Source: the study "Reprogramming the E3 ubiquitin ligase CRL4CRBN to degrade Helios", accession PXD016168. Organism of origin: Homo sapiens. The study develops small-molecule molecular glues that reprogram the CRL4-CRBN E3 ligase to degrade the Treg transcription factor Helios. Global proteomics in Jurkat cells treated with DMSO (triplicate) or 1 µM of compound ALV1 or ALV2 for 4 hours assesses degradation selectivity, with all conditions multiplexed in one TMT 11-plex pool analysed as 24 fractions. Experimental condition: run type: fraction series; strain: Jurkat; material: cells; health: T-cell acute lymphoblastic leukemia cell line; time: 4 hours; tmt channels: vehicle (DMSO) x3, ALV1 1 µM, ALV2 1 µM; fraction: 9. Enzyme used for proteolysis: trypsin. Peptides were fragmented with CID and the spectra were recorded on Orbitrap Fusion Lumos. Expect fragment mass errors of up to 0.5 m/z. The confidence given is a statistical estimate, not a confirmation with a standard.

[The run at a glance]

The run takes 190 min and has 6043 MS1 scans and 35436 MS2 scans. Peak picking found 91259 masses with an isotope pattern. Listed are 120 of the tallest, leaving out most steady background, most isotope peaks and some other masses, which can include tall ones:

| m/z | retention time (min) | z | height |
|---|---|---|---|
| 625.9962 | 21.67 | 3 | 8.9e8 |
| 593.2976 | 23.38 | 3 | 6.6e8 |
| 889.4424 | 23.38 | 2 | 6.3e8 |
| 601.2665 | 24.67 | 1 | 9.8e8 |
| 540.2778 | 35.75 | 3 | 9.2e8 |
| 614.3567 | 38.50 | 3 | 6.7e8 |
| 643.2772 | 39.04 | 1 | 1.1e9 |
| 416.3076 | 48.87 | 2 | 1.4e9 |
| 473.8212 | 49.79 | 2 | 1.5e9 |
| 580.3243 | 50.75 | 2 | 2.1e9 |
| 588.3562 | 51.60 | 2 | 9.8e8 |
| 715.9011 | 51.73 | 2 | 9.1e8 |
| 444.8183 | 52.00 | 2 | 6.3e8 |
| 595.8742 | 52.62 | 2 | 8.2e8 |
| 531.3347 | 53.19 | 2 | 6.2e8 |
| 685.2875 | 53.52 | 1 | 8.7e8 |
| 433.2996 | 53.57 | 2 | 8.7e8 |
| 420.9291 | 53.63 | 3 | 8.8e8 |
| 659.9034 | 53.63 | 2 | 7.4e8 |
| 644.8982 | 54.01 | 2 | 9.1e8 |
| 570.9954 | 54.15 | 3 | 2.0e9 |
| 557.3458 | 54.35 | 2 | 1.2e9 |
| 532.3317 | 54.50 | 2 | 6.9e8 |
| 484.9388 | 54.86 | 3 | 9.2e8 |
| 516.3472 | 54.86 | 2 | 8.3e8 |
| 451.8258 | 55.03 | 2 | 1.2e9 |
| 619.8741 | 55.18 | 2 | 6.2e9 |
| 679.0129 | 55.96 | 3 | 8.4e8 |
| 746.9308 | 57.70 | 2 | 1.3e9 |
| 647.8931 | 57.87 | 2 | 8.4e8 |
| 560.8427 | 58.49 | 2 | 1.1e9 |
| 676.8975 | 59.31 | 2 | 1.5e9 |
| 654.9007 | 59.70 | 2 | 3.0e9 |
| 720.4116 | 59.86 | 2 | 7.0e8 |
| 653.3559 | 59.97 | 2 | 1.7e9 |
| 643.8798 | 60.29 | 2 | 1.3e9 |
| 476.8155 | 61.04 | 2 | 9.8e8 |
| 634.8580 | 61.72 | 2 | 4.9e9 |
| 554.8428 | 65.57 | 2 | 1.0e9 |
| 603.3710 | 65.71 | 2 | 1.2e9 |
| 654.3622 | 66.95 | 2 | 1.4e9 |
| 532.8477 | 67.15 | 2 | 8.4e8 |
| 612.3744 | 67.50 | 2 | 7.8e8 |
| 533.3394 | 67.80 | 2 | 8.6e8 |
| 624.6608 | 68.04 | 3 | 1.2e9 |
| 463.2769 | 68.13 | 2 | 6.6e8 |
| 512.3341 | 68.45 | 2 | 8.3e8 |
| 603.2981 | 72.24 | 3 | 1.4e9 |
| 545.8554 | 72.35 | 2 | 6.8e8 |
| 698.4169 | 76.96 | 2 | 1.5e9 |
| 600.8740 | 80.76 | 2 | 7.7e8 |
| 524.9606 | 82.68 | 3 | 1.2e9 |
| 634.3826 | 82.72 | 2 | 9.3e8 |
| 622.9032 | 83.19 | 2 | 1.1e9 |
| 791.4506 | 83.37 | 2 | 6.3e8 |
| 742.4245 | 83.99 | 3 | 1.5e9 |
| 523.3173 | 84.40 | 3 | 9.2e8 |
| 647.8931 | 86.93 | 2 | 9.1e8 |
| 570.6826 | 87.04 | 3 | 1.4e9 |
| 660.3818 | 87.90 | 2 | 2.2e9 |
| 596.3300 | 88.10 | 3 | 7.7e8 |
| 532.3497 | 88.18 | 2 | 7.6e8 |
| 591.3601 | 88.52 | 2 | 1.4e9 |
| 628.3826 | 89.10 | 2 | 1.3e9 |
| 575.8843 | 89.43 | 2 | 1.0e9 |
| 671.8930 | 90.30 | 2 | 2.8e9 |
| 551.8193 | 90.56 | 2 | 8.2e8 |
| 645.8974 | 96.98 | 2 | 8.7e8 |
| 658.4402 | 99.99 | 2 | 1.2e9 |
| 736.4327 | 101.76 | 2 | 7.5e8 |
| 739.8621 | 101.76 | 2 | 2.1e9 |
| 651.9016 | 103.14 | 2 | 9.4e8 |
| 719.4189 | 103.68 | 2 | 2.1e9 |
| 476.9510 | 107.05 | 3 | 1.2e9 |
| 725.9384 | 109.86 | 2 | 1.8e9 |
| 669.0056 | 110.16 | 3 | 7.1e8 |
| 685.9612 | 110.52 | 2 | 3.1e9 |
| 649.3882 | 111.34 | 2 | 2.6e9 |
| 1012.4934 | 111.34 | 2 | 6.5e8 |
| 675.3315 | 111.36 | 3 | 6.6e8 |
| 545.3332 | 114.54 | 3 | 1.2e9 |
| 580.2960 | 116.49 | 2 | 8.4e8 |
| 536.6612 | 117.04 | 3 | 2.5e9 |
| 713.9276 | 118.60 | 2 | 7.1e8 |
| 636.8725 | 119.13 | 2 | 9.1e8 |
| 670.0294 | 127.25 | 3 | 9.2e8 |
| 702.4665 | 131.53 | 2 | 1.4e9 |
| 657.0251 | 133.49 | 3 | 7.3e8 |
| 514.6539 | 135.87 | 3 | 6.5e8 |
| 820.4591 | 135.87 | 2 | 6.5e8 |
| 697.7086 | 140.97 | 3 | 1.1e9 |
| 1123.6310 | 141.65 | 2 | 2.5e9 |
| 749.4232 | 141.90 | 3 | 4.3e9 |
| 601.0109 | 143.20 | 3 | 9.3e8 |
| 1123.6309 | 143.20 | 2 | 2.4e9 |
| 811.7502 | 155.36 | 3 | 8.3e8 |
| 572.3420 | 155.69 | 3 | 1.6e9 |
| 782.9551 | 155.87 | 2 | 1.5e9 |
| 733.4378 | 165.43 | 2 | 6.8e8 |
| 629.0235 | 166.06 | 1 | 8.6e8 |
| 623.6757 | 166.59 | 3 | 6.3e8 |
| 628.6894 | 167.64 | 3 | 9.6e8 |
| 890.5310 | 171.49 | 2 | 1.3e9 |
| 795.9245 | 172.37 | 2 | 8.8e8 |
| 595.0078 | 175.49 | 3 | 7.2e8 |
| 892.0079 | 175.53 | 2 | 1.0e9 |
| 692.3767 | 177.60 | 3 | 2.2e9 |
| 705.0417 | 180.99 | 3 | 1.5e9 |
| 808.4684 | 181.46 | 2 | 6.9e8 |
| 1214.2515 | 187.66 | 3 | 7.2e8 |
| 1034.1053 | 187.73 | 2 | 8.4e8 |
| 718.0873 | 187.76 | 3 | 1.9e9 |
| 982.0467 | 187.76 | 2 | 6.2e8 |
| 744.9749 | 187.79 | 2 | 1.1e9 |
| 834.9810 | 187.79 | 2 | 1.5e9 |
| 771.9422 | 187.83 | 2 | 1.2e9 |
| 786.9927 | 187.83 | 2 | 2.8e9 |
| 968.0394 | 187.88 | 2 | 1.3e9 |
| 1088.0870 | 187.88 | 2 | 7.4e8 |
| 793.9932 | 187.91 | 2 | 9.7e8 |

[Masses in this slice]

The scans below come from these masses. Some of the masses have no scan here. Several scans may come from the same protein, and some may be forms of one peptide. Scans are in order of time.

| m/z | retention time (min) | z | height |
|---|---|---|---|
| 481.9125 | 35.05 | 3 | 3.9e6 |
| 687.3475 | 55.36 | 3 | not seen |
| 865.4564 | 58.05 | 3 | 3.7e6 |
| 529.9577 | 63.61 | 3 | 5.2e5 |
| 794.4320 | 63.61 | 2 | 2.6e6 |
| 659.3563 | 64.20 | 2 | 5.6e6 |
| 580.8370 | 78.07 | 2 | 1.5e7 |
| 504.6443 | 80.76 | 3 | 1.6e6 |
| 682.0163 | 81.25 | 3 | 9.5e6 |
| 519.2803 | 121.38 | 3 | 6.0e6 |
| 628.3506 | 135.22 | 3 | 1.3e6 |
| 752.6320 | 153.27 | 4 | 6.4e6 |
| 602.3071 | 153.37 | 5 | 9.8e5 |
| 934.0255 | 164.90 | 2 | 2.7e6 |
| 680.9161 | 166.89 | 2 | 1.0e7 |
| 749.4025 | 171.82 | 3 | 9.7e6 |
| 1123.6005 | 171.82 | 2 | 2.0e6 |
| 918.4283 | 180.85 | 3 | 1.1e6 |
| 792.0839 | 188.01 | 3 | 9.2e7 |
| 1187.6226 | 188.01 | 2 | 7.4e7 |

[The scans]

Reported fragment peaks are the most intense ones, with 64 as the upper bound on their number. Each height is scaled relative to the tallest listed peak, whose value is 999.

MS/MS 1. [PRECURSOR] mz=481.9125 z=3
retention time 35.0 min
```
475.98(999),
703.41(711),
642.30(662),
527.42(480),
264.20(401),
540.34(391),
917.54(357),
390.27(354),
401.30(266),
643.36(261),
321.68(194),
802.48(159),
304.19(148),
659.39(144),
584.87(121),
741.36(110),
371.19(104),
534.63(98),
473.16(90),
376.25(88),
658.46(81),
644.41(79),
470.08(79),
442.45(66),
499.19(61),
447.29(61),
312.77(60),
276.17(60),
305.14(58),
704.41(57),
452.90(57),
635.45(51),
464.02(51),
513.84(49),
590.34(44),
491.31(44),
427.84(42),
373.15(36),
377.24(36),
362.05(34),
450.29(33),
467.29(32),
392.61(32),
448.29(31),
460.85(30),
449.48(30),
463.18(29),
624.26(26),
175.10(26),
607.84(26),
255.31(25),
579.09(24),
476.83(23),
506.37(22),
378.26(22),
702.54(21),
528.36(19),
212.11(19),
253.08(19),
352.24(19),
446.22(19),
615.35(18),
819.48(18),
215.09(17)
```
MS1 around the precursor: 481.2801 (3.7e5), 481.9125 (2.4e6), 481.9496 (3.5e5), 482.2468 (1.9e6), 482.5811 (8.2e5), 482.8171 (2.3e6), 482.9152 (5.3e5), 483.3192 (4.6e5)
Matches:
1) [+229.1629]-FYYVDHNTR [almost certain]
Ion assignments:
  175.10 y1
  264.20 y4++
  276.17 y2
  321.68 y5++
  371.19 y6++
  390.27 y3
  450.29 b5-H2O++
  452.90 y7++
  475.98 p-H2O+++
  527.42 y4
  528.36 y4 iso1
  534.63 y8++
  540.34 b2
  584.87 b7++
  635.45 b8++
  642.30 y5
  643.36 y5 iso1
  703.41 b3
  704.41 b3 iso1
  741.36 y6
  802.48 b4
  917.54 b5

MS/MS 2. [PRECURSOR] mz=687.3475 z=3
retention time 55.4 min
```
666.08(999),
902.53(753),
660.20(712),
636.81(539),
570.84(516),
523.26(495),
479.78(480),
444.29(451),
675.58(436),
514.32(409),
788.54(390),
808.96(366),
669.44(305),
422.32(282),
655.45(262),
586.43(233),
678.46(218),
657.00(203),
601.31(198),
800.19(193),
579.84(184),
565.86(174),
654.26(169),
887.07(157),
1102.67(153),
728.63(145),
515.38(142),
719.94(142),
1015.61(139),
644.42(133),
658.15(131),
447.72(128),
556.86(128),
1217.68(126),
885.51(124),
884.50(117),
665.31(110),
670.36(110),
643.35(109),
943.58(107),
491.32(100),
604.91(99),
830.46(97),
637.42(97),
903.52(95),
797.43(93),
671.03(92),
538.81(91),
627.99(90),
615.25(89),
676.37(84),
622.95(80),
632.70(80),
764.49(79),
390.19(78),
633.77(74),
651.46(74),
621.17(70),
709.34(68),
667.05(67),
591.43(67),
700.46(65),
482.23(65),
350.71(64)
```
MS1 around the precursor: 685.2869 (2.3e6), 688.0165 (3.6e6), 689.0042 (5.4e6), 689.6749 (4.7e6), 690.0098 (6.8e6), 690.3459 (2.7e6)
Matches:
1) [+229.1629]-VDM[+15.9949]HDDSLNTTANLIR [almost certain]
Ion assignments:
  422.32 b5++
  444.29 b2
  479.78 b6++
  515.38 y4
  523.26 b7++
  570.84 b8-H2O++
  579.84 b8++
  586.43 y5
  591.43 b3
  627.99 b9-H2O++
  636.81 b9++
  669.44 y6-H2O
  670.36 y6-H2O iso1
  678.46 b10-H2O++
  700.46 a4
  764.49 b12-H2O++
  788.54 y7
  808.96 y14++
  830.46 b13++
  884.50 y8-H2O
  885.51 y8-NH3
  887.07 b14++
  902.53 y8
  903.52 y8 iso1
  943.58 b15++
  1015.61 y9
  1102.67 y10
  1217.68 y11

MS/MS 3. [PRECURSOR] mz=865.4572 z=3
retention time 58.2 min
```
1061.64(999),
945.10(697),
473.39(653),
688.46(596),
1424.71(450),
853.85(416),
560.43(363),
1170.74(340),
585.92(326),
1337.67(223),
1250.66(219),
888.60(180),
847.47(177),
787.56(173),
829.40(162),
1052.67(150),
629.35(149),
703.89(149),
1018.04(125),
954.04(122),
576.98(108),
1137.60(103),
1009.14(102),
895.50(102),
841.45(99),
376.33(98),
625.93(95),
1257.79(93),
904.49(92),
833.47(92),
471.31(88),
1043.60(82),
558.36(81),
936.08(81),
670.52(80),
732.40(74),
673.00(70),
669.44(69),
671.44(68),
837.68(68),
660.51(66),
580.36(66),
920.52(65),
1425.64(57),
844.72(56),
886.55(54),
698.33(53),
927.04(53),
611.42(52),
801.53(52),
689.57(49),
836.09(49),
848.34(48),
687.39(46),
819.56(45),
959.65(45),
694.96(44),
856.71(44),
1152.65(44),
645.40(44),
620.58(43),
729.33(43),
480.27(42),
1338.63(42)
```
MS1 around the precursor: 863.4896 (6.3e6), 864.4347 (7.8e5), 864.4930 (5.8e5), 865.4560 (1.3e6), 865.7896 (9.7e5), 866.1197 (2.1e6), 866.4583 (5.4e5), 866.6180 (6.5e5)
Matches:
1) [+229.1629]-QISSSSTGC[+57.0215]LSSPNATVQSPK[+229.1629] [almost certain]
Ion assignments:
  376.33 y1
  471.31 b2
  473.39 y2
  558.36 b3
  560.43 y3
  585.92 y9++
  620.58 y10-H2O++
  625.93 b10++
  629.35 y10++
  645.40 b4
  660.51 b11-H2O++
  669.44 b11++
  670.52 y4-H2O
  673.00 y11++
  688.46 y4
  689.57 y4 iso1
  703.89 b12-H2O++
  729.33 y12++
  732.40 b5
  787.56 y5
  801.53 b6-H2O
  819.56 b6
  853.85 b15++
  888.60 y6
  895.50 b16-H2O++
  904.49 b16++
  920.52 b7
  945.10 b17-H2O++
  954.04 b17++
  959.65 y7
  1009.14 b18-H2O++
  1018.04 b18++
  1052.67 b19-H2O++
  1061.64 b19++
  1137.60 b9
  1152.65 y9-H2O
  1170.74 y9
  1250.66 b10
  1257.79 y10
  1337.67 b11
  1338.63 b11 iso1
  1424.71 b12
  1425.64 b12 iso1

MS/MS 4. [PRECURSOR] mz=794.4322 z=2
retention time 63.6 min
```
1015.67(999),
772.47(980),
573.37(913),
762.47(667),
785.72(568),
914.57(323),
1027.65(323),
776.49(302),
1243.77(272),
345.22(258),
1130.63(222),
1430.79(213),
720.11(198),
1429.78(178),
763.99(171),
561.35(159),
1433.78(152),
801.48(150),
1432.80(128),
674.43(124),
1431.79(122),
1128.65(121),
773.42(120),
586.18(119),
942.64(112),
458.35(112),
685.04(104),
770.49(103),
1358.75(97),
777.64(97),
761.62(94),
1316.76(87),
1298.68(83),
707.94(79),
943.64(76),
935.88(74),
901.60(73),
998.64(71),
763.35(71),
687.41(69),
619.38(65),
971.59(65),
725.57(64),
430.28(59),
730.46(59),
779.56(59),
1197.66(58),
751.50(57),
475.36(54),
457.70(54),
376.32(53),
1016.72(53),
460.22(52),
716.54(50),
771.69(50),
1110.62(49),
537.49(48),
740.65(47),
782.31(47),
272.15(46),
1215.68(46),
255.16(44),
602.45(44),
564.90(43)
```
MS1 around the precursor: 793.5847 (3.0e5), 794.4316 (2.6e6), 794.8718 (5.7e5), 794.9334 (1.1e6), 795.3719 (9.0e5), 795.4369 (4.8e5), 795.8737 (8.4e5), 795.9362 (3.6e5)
Matches:
1) [+229.1629]-DIDNNLITSTPR [almost certain]
Ion assignments:
  255.16 y2-NH3
  272.15 y2
  345.22 b1
  430.28 a2
  458.35 b2
  460.22 y4
  561.35 y5
  573.37 b3
  674.43 y6
  687.41 b4
  770.49 y7-NH3
  785.72 p-H2O++
  801.48 b5
  901.60 y8
  914.57 b6
  998.64 y9-NH3
  1015.67 y9
  1016.72 y9 iso1
  1027.65 b7
  1110.62 b8-H2O
  1128.65 b8
  1130.63 y10
  1197.66 b9-H2O
  1215.68 b9
  1243.77 y11
  1298.68 b10-H2O
  1316.76 b10

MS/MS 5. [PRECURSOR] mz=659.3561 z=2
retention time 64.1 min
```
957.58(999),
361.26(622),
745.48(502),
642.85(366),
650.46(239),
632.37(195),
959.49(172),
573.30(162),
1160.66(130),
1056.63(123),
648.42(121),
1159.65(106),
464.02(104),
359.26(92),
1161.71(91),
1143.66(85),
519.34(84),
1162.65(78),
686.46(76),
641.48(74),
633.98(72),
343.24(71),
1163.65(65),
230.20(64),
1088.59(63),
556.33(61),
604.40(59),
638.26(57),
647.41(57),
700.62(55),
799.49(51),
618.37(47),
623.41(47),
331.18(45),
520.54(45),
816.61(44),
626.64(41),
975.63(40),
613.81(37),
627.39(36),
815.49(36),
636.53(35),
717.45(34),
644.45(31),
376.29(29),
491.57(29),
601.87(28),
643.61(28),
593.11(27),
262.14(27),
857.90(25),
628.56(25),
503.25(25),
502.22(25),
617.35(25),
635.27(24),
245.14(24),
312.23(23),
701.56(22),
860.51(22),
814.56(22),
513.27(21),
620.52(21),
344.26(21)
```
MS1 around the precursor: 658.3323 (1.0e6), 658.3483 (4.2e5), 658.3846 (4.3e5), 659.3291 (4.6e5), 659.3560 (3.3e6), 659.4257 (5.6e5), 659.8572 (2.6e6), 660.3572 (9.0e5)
Matches:
1) [+229.1629]-EC[+57.0215]IIPDVSR [almost certain]
Ion assignments:
  245.14 y2-NH3
  262.14 y2
  331.18 a1
  343.24 y3-H2O
  359.26 b1
  361.26 y3
  519.34 b2
  556.33 y5-NH3
  573.30 y5
  604.40 a3
  632.37 b3
  650.46 p-H2O++
  686.46 y6
  717.45 a4
  745.48 b4
  799.49 y7
  814.56 a5
  957.58 b6
  959.49 y8
  1056.63 b7
  1143.66 b8

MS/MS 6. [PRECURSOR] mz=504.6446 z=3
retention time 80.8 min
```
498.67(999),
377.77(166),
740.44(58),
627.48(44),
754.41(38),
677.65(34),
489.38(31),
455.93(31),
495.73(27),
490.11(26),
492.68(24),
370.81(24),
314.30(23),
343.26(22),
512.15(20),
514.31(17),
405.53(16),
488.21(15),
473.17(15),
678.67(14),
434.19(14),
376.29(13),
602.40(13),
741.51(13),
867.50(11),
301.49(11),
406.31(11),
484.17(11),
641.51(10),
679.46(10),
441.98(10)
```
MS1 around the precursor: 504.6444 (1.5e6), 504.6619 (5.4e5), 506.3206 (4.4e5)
Matches: not identified

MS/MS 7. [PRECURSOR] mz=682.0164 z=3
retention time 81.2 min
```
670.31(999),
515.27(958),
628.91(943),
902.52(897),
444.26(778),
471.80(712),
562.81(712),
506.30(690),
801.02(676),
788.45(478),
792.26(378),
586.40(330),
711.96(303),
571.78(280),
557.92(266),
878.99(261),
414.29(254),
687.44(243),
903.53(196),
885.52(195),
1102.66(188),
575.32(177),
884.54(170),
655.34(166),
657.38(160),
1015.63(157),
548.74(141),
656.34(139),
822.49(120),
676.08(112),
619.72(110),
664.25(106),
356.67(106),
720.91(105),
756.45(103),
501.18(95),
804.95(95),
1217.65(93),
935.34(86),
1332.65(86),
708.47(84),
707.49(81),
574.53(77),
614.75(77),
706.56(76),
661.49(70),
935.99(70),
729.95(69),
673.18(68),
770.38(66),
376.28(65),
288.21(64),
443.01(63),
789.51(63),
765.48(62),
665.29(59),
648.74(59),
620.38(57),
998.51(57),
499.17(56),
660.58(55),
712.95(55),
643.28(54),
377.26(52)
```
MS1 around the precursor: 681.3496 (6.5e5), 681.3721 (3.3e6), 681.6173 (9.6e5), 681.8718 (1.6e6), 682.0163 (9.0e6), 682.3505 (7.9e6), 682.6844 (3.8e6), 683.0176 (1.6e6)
Compared with scan 2, this peptide measures about 15.99 Da lighter. The peaks in common include scan 2's b2, y4, y5, y7, y8, y9, y10 and y11. Moved by the same mass, divided by the ion's charge: that scan's b3 to 575.32, b5++ to 414.29, b6++ to 471.80, b8++ to 571.78, b9++ to 628.91.
Matches:
1) [+229.1629]-VDMHDDSLNTTANLIR [almost certain]
Ion assignments:
  288.21 y2
  356.67 b4++
  414.29 b5++
  444.26 b2
  471.80 b6++
  515.27 y4
  562.81 b8-H2O++
  571.78 b8++
  575.32 b3
  586.40 y5
  619.72 b9-H2O++
  628.91 b9++
  670.31 b10-H2O++ or y6-NH3
  676.08 p-H2O+++
  687.44 y6
  720.91 b11-H2O++
  729.95 b11++
  756.45 b12-H2O++
  765.48 b12++
  770.38 y7-H2O
  788.45 y7
  789.51 y7 iso1
  801.02 y14++
  822.49 b13++
  878.99 b14++
  884.54 y8-H2O
  885.52 y8-NH3
  902.52 y8
  903.53 y8 iso1
  935.34 b15++
  998.51 y9-NH3
  1015.63 y9
  1102.66 y10
  1217.65 y11
  1332.65 y12

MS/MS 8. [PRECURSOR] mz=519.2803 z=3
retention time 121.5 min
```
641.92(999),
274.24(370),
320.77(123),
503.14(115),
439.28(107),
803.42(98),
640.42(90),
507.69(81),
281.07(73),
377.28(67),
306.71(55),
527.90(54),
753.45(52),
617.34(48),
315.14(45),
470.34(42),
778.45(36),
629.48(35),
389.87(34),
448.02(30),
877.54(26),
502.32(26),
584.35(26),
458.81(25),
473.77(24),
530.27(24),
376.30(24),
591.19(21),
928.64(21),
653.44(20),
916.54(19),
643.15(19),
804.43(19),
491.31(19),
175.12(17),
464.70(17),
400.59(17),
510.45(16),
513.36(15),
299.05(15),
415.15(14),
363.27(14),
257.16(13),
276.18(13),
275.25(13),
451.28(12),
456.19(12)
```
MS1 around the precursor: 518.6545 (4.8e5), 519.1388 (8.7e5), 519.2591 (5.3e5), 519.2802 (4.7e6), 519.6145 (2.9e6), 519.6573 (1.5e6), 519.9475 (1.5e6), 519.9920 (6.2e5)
Matches:
1) [+229.1629]-C[+57.0215]LHIWDLDVR [almost certain]
Ion assignments:
  274.24 y2
  320.77 b3++
  377.28 b4++
  458.81 y7++
  470.34 b5++
  502.32 y4
  503.14 b2
  617.34 y5
  640.42 b3
  641.92 b8++
  753.45 b4
  803.42 y6
  804.43 y6 iso1
  916.54 y7

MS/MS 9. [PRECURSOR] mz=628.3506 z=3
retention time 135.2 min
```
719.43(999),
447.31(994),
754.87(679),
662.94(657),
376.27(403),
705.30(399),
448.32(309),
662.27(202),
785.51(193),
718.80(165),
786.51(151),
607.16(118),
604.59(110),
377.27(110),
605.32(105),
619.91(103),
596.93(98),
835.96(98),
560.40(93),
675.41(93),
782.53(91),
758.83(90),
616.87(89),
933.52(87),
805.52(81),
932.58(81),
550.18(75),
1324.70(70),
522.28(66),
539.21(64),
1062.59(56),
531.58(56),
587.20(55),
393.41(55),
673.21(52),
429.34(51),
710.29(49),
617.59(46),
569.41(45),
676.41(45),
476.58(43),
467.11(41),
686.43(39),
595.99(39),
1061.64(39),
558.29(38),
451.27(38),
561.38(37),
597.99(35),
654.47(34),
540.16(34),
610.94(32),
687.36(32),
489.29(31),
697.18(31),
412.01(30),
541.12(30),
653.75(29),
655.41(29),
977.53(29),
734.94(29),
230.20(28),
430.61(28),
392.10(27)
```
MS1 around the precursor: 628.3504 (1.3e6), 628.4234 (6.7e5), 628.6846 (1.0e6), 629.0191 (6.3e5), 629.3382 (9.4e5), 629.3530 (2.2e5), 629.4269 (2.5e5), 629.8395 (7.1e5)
Matches:
1) [+229.1629]-TINQVFEM[+15.9949]DIAK[+229.1629] [almost certain]
Ion assignments:
  376.27 y1
  377.27 y1 iso1
  429.34 y2-H2O
  447.31 y2
  448.32 y2 iso1
  522.28 b7-H2O++
  558.29 b3
  560.40 y3
  561.38 y3 iso1
  595.99 b8-H2O++
  604.59 b8++
  662.27 b9++
  675.41 y4
  676.41 y4 iso1
  686.43 b4
  718.80 b10++
  754.87 b11++
  785.51 b5
  805.52 y5-NH3
  932.58 b6
  933.52 y6-H2O
  1061.64 b7

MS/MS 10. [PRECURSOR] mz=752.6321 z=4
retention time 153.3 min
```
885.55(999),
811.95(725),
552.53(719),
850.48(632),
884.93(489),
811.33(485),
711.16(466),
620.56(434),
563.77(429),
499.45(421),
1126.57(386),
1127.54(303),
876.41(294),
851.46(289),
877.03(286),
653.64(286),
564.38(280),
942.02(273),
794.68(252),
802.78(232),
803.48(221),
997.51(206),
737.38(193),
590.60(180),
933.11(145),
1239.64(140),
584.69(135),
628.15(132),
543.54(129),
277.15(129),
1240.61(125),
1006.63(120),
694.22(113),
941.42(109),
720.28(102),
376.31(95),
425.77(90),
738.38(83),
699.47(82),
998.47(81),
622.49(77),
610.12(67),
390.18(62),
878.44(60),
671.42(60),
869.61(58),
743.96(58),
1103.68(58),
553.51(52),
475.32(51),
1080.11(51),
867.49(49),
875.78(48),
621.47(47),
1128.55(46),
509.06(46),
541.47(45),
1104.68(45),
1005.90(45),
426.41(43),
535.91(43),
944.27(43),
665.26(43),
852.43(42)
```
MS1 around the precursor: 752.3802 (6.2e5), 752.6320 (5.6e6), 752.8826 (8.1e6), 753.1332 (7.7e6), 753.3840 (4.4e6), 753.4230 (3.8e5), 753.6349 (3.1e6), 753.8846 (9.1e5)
Matches:
1) [+229.1629]-C[+57.0215]SPYLFEIFNSDSDPHGISHVK[+229.1629] [almost certain]
Ion assignments:
  376.31 y1
  390.18 b1
  425.77 b5++
  475.32 y2
  499.45 b6++
  541.47 y13+++
  552.53 y8++
  563.77 b7++
  590.60 y14+++
  610.12 y9++
  620.56 b8++
  628.15 y15+++
  653.64 y10++
  699.47 y4
  711.16 y11++
  737.38 b4
  738.38 b4 iso1
  794.68 b11++ or y5-H2O
  811.33 y13++
  850.48 b5
  851.46 b5 iso1
  869.61 y6
  884.93 y14++
  941.42 y15++
  997.51 b6
  998.47 b6 iso1
  1005.90 y16++
  1006.63 y7
  1103.68 y8
  1104.68 y8 iso1
  1126.57 b7
  1127.54 b7 iso1
  1239.64 b8
  1240.61 b8 iso1

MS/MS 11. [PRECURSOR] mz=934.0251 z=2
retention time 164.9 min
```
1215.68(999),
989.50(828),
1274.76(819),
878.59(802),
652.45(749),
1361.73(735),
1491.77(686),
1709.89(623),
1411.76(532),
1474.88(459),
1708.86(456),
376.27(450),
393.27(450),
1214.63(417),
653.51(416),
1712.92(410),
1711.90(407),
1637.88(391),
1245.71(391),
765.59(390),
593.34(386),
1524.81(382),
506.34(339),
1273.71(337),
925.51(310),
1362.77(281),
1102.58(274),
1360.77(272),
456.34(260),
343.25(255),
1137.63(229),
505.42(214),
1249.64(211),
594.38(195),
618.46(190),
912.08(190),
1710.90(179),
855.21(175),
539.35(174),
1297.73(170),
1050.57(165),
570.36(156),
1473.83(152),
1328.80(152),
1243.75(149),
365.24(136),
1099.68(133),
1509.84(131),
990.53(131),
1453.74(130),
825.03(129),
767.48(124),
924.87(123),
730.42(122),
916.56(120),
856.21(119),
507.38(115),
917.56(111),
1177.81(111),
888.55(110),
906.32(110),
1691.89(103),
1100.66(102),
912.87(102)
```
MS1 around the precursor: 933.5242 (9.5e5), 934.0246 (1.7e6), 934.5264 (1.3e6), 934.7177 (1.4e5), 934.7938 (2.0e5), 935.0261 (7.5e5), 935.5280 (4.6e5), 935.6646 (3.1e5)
Matches:
1) [+229.1629]-LINC[+57.0215]SGDIFLEK[+229.1629] [almost certain]
Ion assignments:
  343.25 b1
  376.27 y1
  456.34 b2
  505.42 y2
  570.36 b3
  618.46 y3
  730.42 b4
  765.59 y4
  878.59 y5
  925.51 p-H2O++
  989.50 b7
  990.53 b7 iso1
  1050.57 y7
  1102.58 b8
  1137.63 y8
  1249.64 b9
  1297.73 y9
  1362.77 b10
  1411.76 y10
  1473.83 b11-H2O
  1491.77 b11
  1524.81 y11

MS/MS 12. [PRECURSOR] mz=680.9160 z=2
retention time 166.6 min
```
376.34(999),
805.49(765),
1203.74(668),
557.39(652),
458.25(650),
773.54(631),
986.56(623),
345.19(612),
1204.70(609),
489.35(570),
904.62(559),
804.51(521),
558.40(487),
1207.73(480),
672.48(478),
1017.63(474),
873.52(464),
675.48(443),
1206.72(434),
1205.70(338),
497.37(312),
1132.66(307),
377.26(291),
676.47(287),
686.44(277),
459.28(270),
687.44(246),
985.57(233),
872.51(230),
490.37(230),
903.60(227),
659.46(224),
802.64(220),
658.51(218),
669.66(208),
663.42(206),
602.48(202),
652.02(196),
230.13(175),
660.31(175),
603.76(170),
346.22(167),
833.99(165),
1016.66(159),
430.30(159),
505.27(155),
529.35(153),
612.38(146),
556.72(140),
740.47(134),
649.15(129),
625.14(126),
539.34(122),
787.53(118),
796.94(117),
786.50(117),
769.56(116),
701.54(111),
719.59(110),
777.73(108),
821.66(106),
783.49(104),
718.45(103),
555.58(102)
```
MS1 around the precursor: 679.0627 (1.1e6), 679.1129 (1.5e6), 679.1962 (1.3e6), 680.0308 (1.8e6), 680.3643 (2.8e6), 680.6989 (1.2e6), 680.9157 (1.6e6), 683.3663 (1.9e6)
Matches:
1) [+229.1629]-DLVEWLK[+229.1629] [about even]
2) [+229.1629]-DIVEWLK[+229.1629] [about even]
I/L variants: identical fragment masses.
Ion assignments, assuming the first:
  345.19 b1
  376.34 y1
  377.26 y1 iso1
  430.30 a2
  458.25 b2
  459.28 b2 iso1
  489.35 y2
  490.37 y2 iso1
  529.35 a3
  539.34 b3-H2O
  557.39 b3
  658.51 y3-NH3 or a4
  675.48 y3
  686.44 b4
  786.50 y4-H2O
  787.53 y4-NH3
  804.51 y4
  872.51 b5
  903.60 y5
  985.57 b6
  1016.66 y6

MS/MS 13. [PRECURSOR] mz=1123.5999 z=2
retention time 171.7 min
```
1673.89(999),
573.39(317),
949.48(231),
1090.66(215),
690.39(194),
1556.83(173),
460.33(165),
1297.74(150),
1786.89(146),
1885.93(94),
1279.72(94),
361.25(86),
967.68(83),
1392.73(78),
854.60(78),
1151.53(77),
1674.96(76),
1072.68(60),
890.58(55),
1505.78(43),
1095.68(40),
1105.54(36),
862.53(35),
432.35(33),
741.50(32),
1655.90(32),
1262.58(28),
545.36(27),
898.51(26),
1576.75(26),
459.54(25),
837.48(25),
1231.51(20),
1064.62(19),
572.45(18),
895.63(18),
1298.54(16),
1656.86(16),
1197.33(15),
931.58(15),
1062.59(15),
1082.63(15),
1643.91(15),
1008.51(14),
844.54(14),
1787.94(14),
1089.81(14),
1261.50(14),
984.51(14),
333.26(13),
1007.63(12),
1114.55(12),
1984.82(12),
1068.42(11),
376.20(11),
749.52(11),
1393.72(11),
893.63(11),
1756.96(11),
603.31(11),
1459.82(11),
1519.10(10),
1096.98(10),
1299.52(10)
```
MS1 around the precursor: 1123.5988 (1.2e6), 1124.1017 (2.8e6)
Matches:
1) [+229.1629]-MVIPALIQSDSGDSIEVSR [almost certain]
Ion assignments:
  333.26 a1
  361.25 y3 or b1
  432.35 a2
  460.33 b2
  545.36 a3
  573.39 b3
  690.39 y6
  741.50 b5
  854.60 b6
  862.53 y8
  949.48 y9
  967.68 b7
  1095.68 b8
  1151.53 y11
  1262.58 y12-NH3
  1279.72 b10-H2O or y12
  1297.74 b10
  1298.54 b10 iso1
  1392.73 y13
  1393.72 y13 iso1
  1505.78 y14
  1556.83 b13
  1576.75 y15
  1643.91 b14
  1655.90 y16-H2O
  1673.89 y16
  1674.96 y16 iso1
  1756.96 b15
  1786.89 y17
  1787.94 y17 iso1
  1885.93 y18 or b16

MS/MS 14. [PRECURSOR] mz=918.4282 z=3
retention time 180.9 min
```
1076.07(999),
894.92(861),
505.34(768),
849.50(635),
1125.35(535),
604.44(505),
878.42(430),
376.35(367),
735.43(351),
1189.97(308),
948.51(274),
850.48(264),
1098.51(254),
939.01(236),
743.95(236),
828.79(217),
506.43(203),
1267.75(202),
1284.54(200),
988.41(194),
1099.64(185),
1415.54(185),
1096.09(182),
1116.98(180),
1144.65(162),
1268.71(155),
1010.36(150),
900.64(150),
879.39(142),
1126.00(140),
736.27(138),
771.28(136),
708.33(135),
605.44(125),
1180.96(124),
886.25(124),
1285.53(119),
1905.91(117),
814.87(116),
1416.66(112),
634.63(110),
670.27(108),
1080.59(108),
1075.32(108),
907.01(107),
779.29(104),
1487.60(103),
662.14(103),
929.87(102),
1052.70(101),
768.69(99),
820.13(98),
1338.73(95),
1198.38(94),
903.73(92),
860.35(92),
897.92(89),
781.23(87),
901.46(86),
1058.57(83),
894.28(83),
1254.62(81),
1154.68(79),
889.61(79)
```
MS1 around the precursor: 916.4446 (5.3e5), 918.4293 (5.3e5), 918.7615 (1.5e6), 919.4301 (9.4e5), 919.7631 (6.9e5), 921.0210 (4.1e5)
Matches:
1) IM[+15.9949]QSSSEVGYDAMAGDFVNMVEK[+229.1629] [almost certain]
Ion assignments:
  376.35 y1
  505.34 y2
  506.43 y2 iso1
  604.44 y3
  605.44 y3 iso1
  708.33 b13++
  735.43 y4
  736.27 y4 iso1
  743.95 b14++
  771.28 y12++
  779.29 b7
  828.79 y13++
  849.50 y5
  850.48 y5 iso1
  860.35 b8-H2O
  878.42 b8
  879.39 b8 iso1
  903.73 b17++
  948.51 y6
  988.41 y16++
  1010.36 b19++
  1052.70 y17++
  1080.59 b10-H2O
  1096.09 y18++
  1098.51 b10
  1099.64 b10 iso1
  1125.35 b21++
  1189.97 b22++
  1267.75 y9
  1268.71 y9 iso1
  1284.54 b12
  1285.53 b12 iso1
  1338.73 y10
  1415.54 b13
  1416.66 b13 iso1

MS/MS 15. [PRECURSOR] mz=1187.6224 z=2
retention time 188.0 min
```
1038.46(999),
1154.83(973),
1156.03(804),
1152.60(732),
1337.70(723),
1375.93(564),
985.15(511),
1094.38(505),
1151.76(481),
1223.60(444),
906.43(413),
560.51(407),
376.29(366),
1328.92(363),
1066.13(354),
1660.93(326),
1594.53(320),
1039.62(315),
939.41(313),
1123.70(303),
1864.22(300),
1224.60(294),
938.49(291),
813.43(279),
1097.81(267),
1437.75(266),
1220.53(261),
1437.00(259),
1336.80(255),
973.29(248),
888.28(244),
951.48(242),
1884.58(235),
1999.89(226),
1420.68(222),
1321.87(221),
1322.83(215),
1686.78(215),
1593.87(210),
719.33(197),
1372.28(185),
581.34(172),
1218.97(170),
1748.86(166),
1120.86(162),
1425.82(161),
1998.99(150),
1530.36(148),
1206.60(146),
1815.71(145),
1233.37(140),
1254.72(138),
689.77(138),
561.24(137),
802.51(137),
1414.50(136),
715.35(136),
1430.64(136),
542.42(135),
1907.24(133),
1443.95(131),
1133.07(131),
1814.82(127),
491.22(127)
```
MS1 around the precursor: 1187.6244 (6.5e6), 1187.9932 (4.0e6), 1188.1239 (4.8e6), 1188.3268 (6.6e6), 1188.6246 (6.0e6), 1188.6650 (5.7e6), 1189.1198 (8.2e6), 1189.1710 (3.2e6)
Matches:
1) [+42.0106]-SDPAVNAQLDGIISDFEALK[+229.1629] [highly likely]
Ion assignments:
  376.29 y1
  542.42 y3-H2O
  560.51 y3
  938.49 b9
  951.48 y6
  1038.46 y7
  1039.62 y7 iso1
  1151.76 y8
  1206.60 b12-NH3
  1223.60 b12
  1224.60 b12 iso1
  1321.87 y10
  1322.83 y10 iso1
  1336.80 b13
  1437.00 y11
  1660.93 y13-NH3
  1748.86 y14
  1814.82 b17
  1815.71 b17 iso1
  1998.99 b19
  1999.89 b19 iso1

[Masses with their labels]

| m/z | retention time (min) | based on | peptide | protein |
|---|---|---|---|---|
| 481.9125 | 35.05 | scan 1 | [+229.1629]-FYYVDHNTR | WWP2 |
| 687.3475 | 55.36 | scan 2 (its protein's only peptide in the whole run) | [+229.1629]-VDM[+15.9949]HDDSLNTTANLIR | RBM48 (rests on one peptide) |
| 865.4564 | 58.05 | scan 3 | [+229.1629]-QISSSSTGC[+57.0215]LSSPNATVQSPK[+229.1629] | IVNS1ABP |
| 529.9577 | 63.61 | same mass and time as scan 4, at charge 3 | [+229.1629]-DIDNNLITSTPR | CTDSPL2 |
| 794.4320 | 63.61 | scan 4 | [+229.1629]-DIDNNLITSTPR | CTDSPL2 |
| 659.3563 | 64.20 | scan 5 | [+229.1629]-EC[+57.0215]IIPDVSR | POMGNT1 |
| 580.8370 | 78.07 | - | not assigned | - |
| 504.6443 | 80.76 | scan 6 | not assigned | - |
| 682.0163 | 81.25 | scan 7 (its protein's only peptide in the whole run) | [+229.1629]-VDMHDDSLNTTANLIR | RBM48 (rests on one peptide) |
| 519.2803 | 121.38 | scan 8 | [+229.1629]-C[+57.0215]LHIWDLDVR | POMGNT1 |
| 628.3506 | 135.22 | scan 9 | [+229.1629]-TINQVFEM[+15.9949]DIAK[+229.1629] | TBC1D1 |
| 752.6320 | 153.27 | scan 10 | [+229.1629]-C[+57.0215]SPYLFEIFNSDSDPHGISHVK[+229.1629] | IVNS1ABP |
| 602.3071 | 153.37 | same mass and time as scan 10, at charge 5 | [+229.1629]-C[+57.0215]SPYLFEIFNSDSDPHGISHVK[+229.1629] | IVNS1ABP |
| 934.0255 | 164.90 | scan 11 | [+229.1629]-LINC[+57.0215]SGDIFLEK[+229.1629] | AP3M1 |
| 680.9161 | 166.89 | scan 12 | [+229.1629]-DLVEWLK[+229.1629] (I or L uncertain) | PDIA5 (or a close relative) |
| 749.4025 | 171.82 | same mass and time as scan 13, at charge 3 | [+229.1629]-MVIPALIQSDSGDSIEVSR | HEATR1 |
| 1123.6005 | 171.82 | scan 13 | [+229.1629]-MVIPALIQSDSGDSIEVSR | HEATR1 |
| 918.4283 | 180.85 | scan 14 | IM[+15.9949]QSSSEVGYDAMAGDFVNMVEK[+229.1629] | HSPD1 |
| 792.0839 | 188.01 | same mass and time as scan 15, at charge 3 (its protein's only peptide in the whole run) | [+42.0106]-SDPAVNAQLDGIISDFEALK[+229.1629] | SEPTIN9 (rests on one peptide) |
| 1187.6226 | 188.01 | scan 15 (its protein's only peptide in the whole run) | [+42.0106]-SDPAVNAQLDGIISDFEALK[+229.1629] | SEPTIN9 (rests on one peptide) |

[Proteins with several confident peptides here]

- Scans 3 and 10: 2 peptides of Influenza virus NS1A-binding protein (IVNS1ABP, Q9Y6Y0). These scans cover residues 53-74 and 266-286 of its 642 residues.
- Scans 5 and 8: 2 peptides of Protein O-linked-mannose beta-1,2-N-acetylglucosaminyltransferase 1 (POMGNT1, Q8WZA1). These scans cover residues 489-497 and 596-605 of its 660 residues.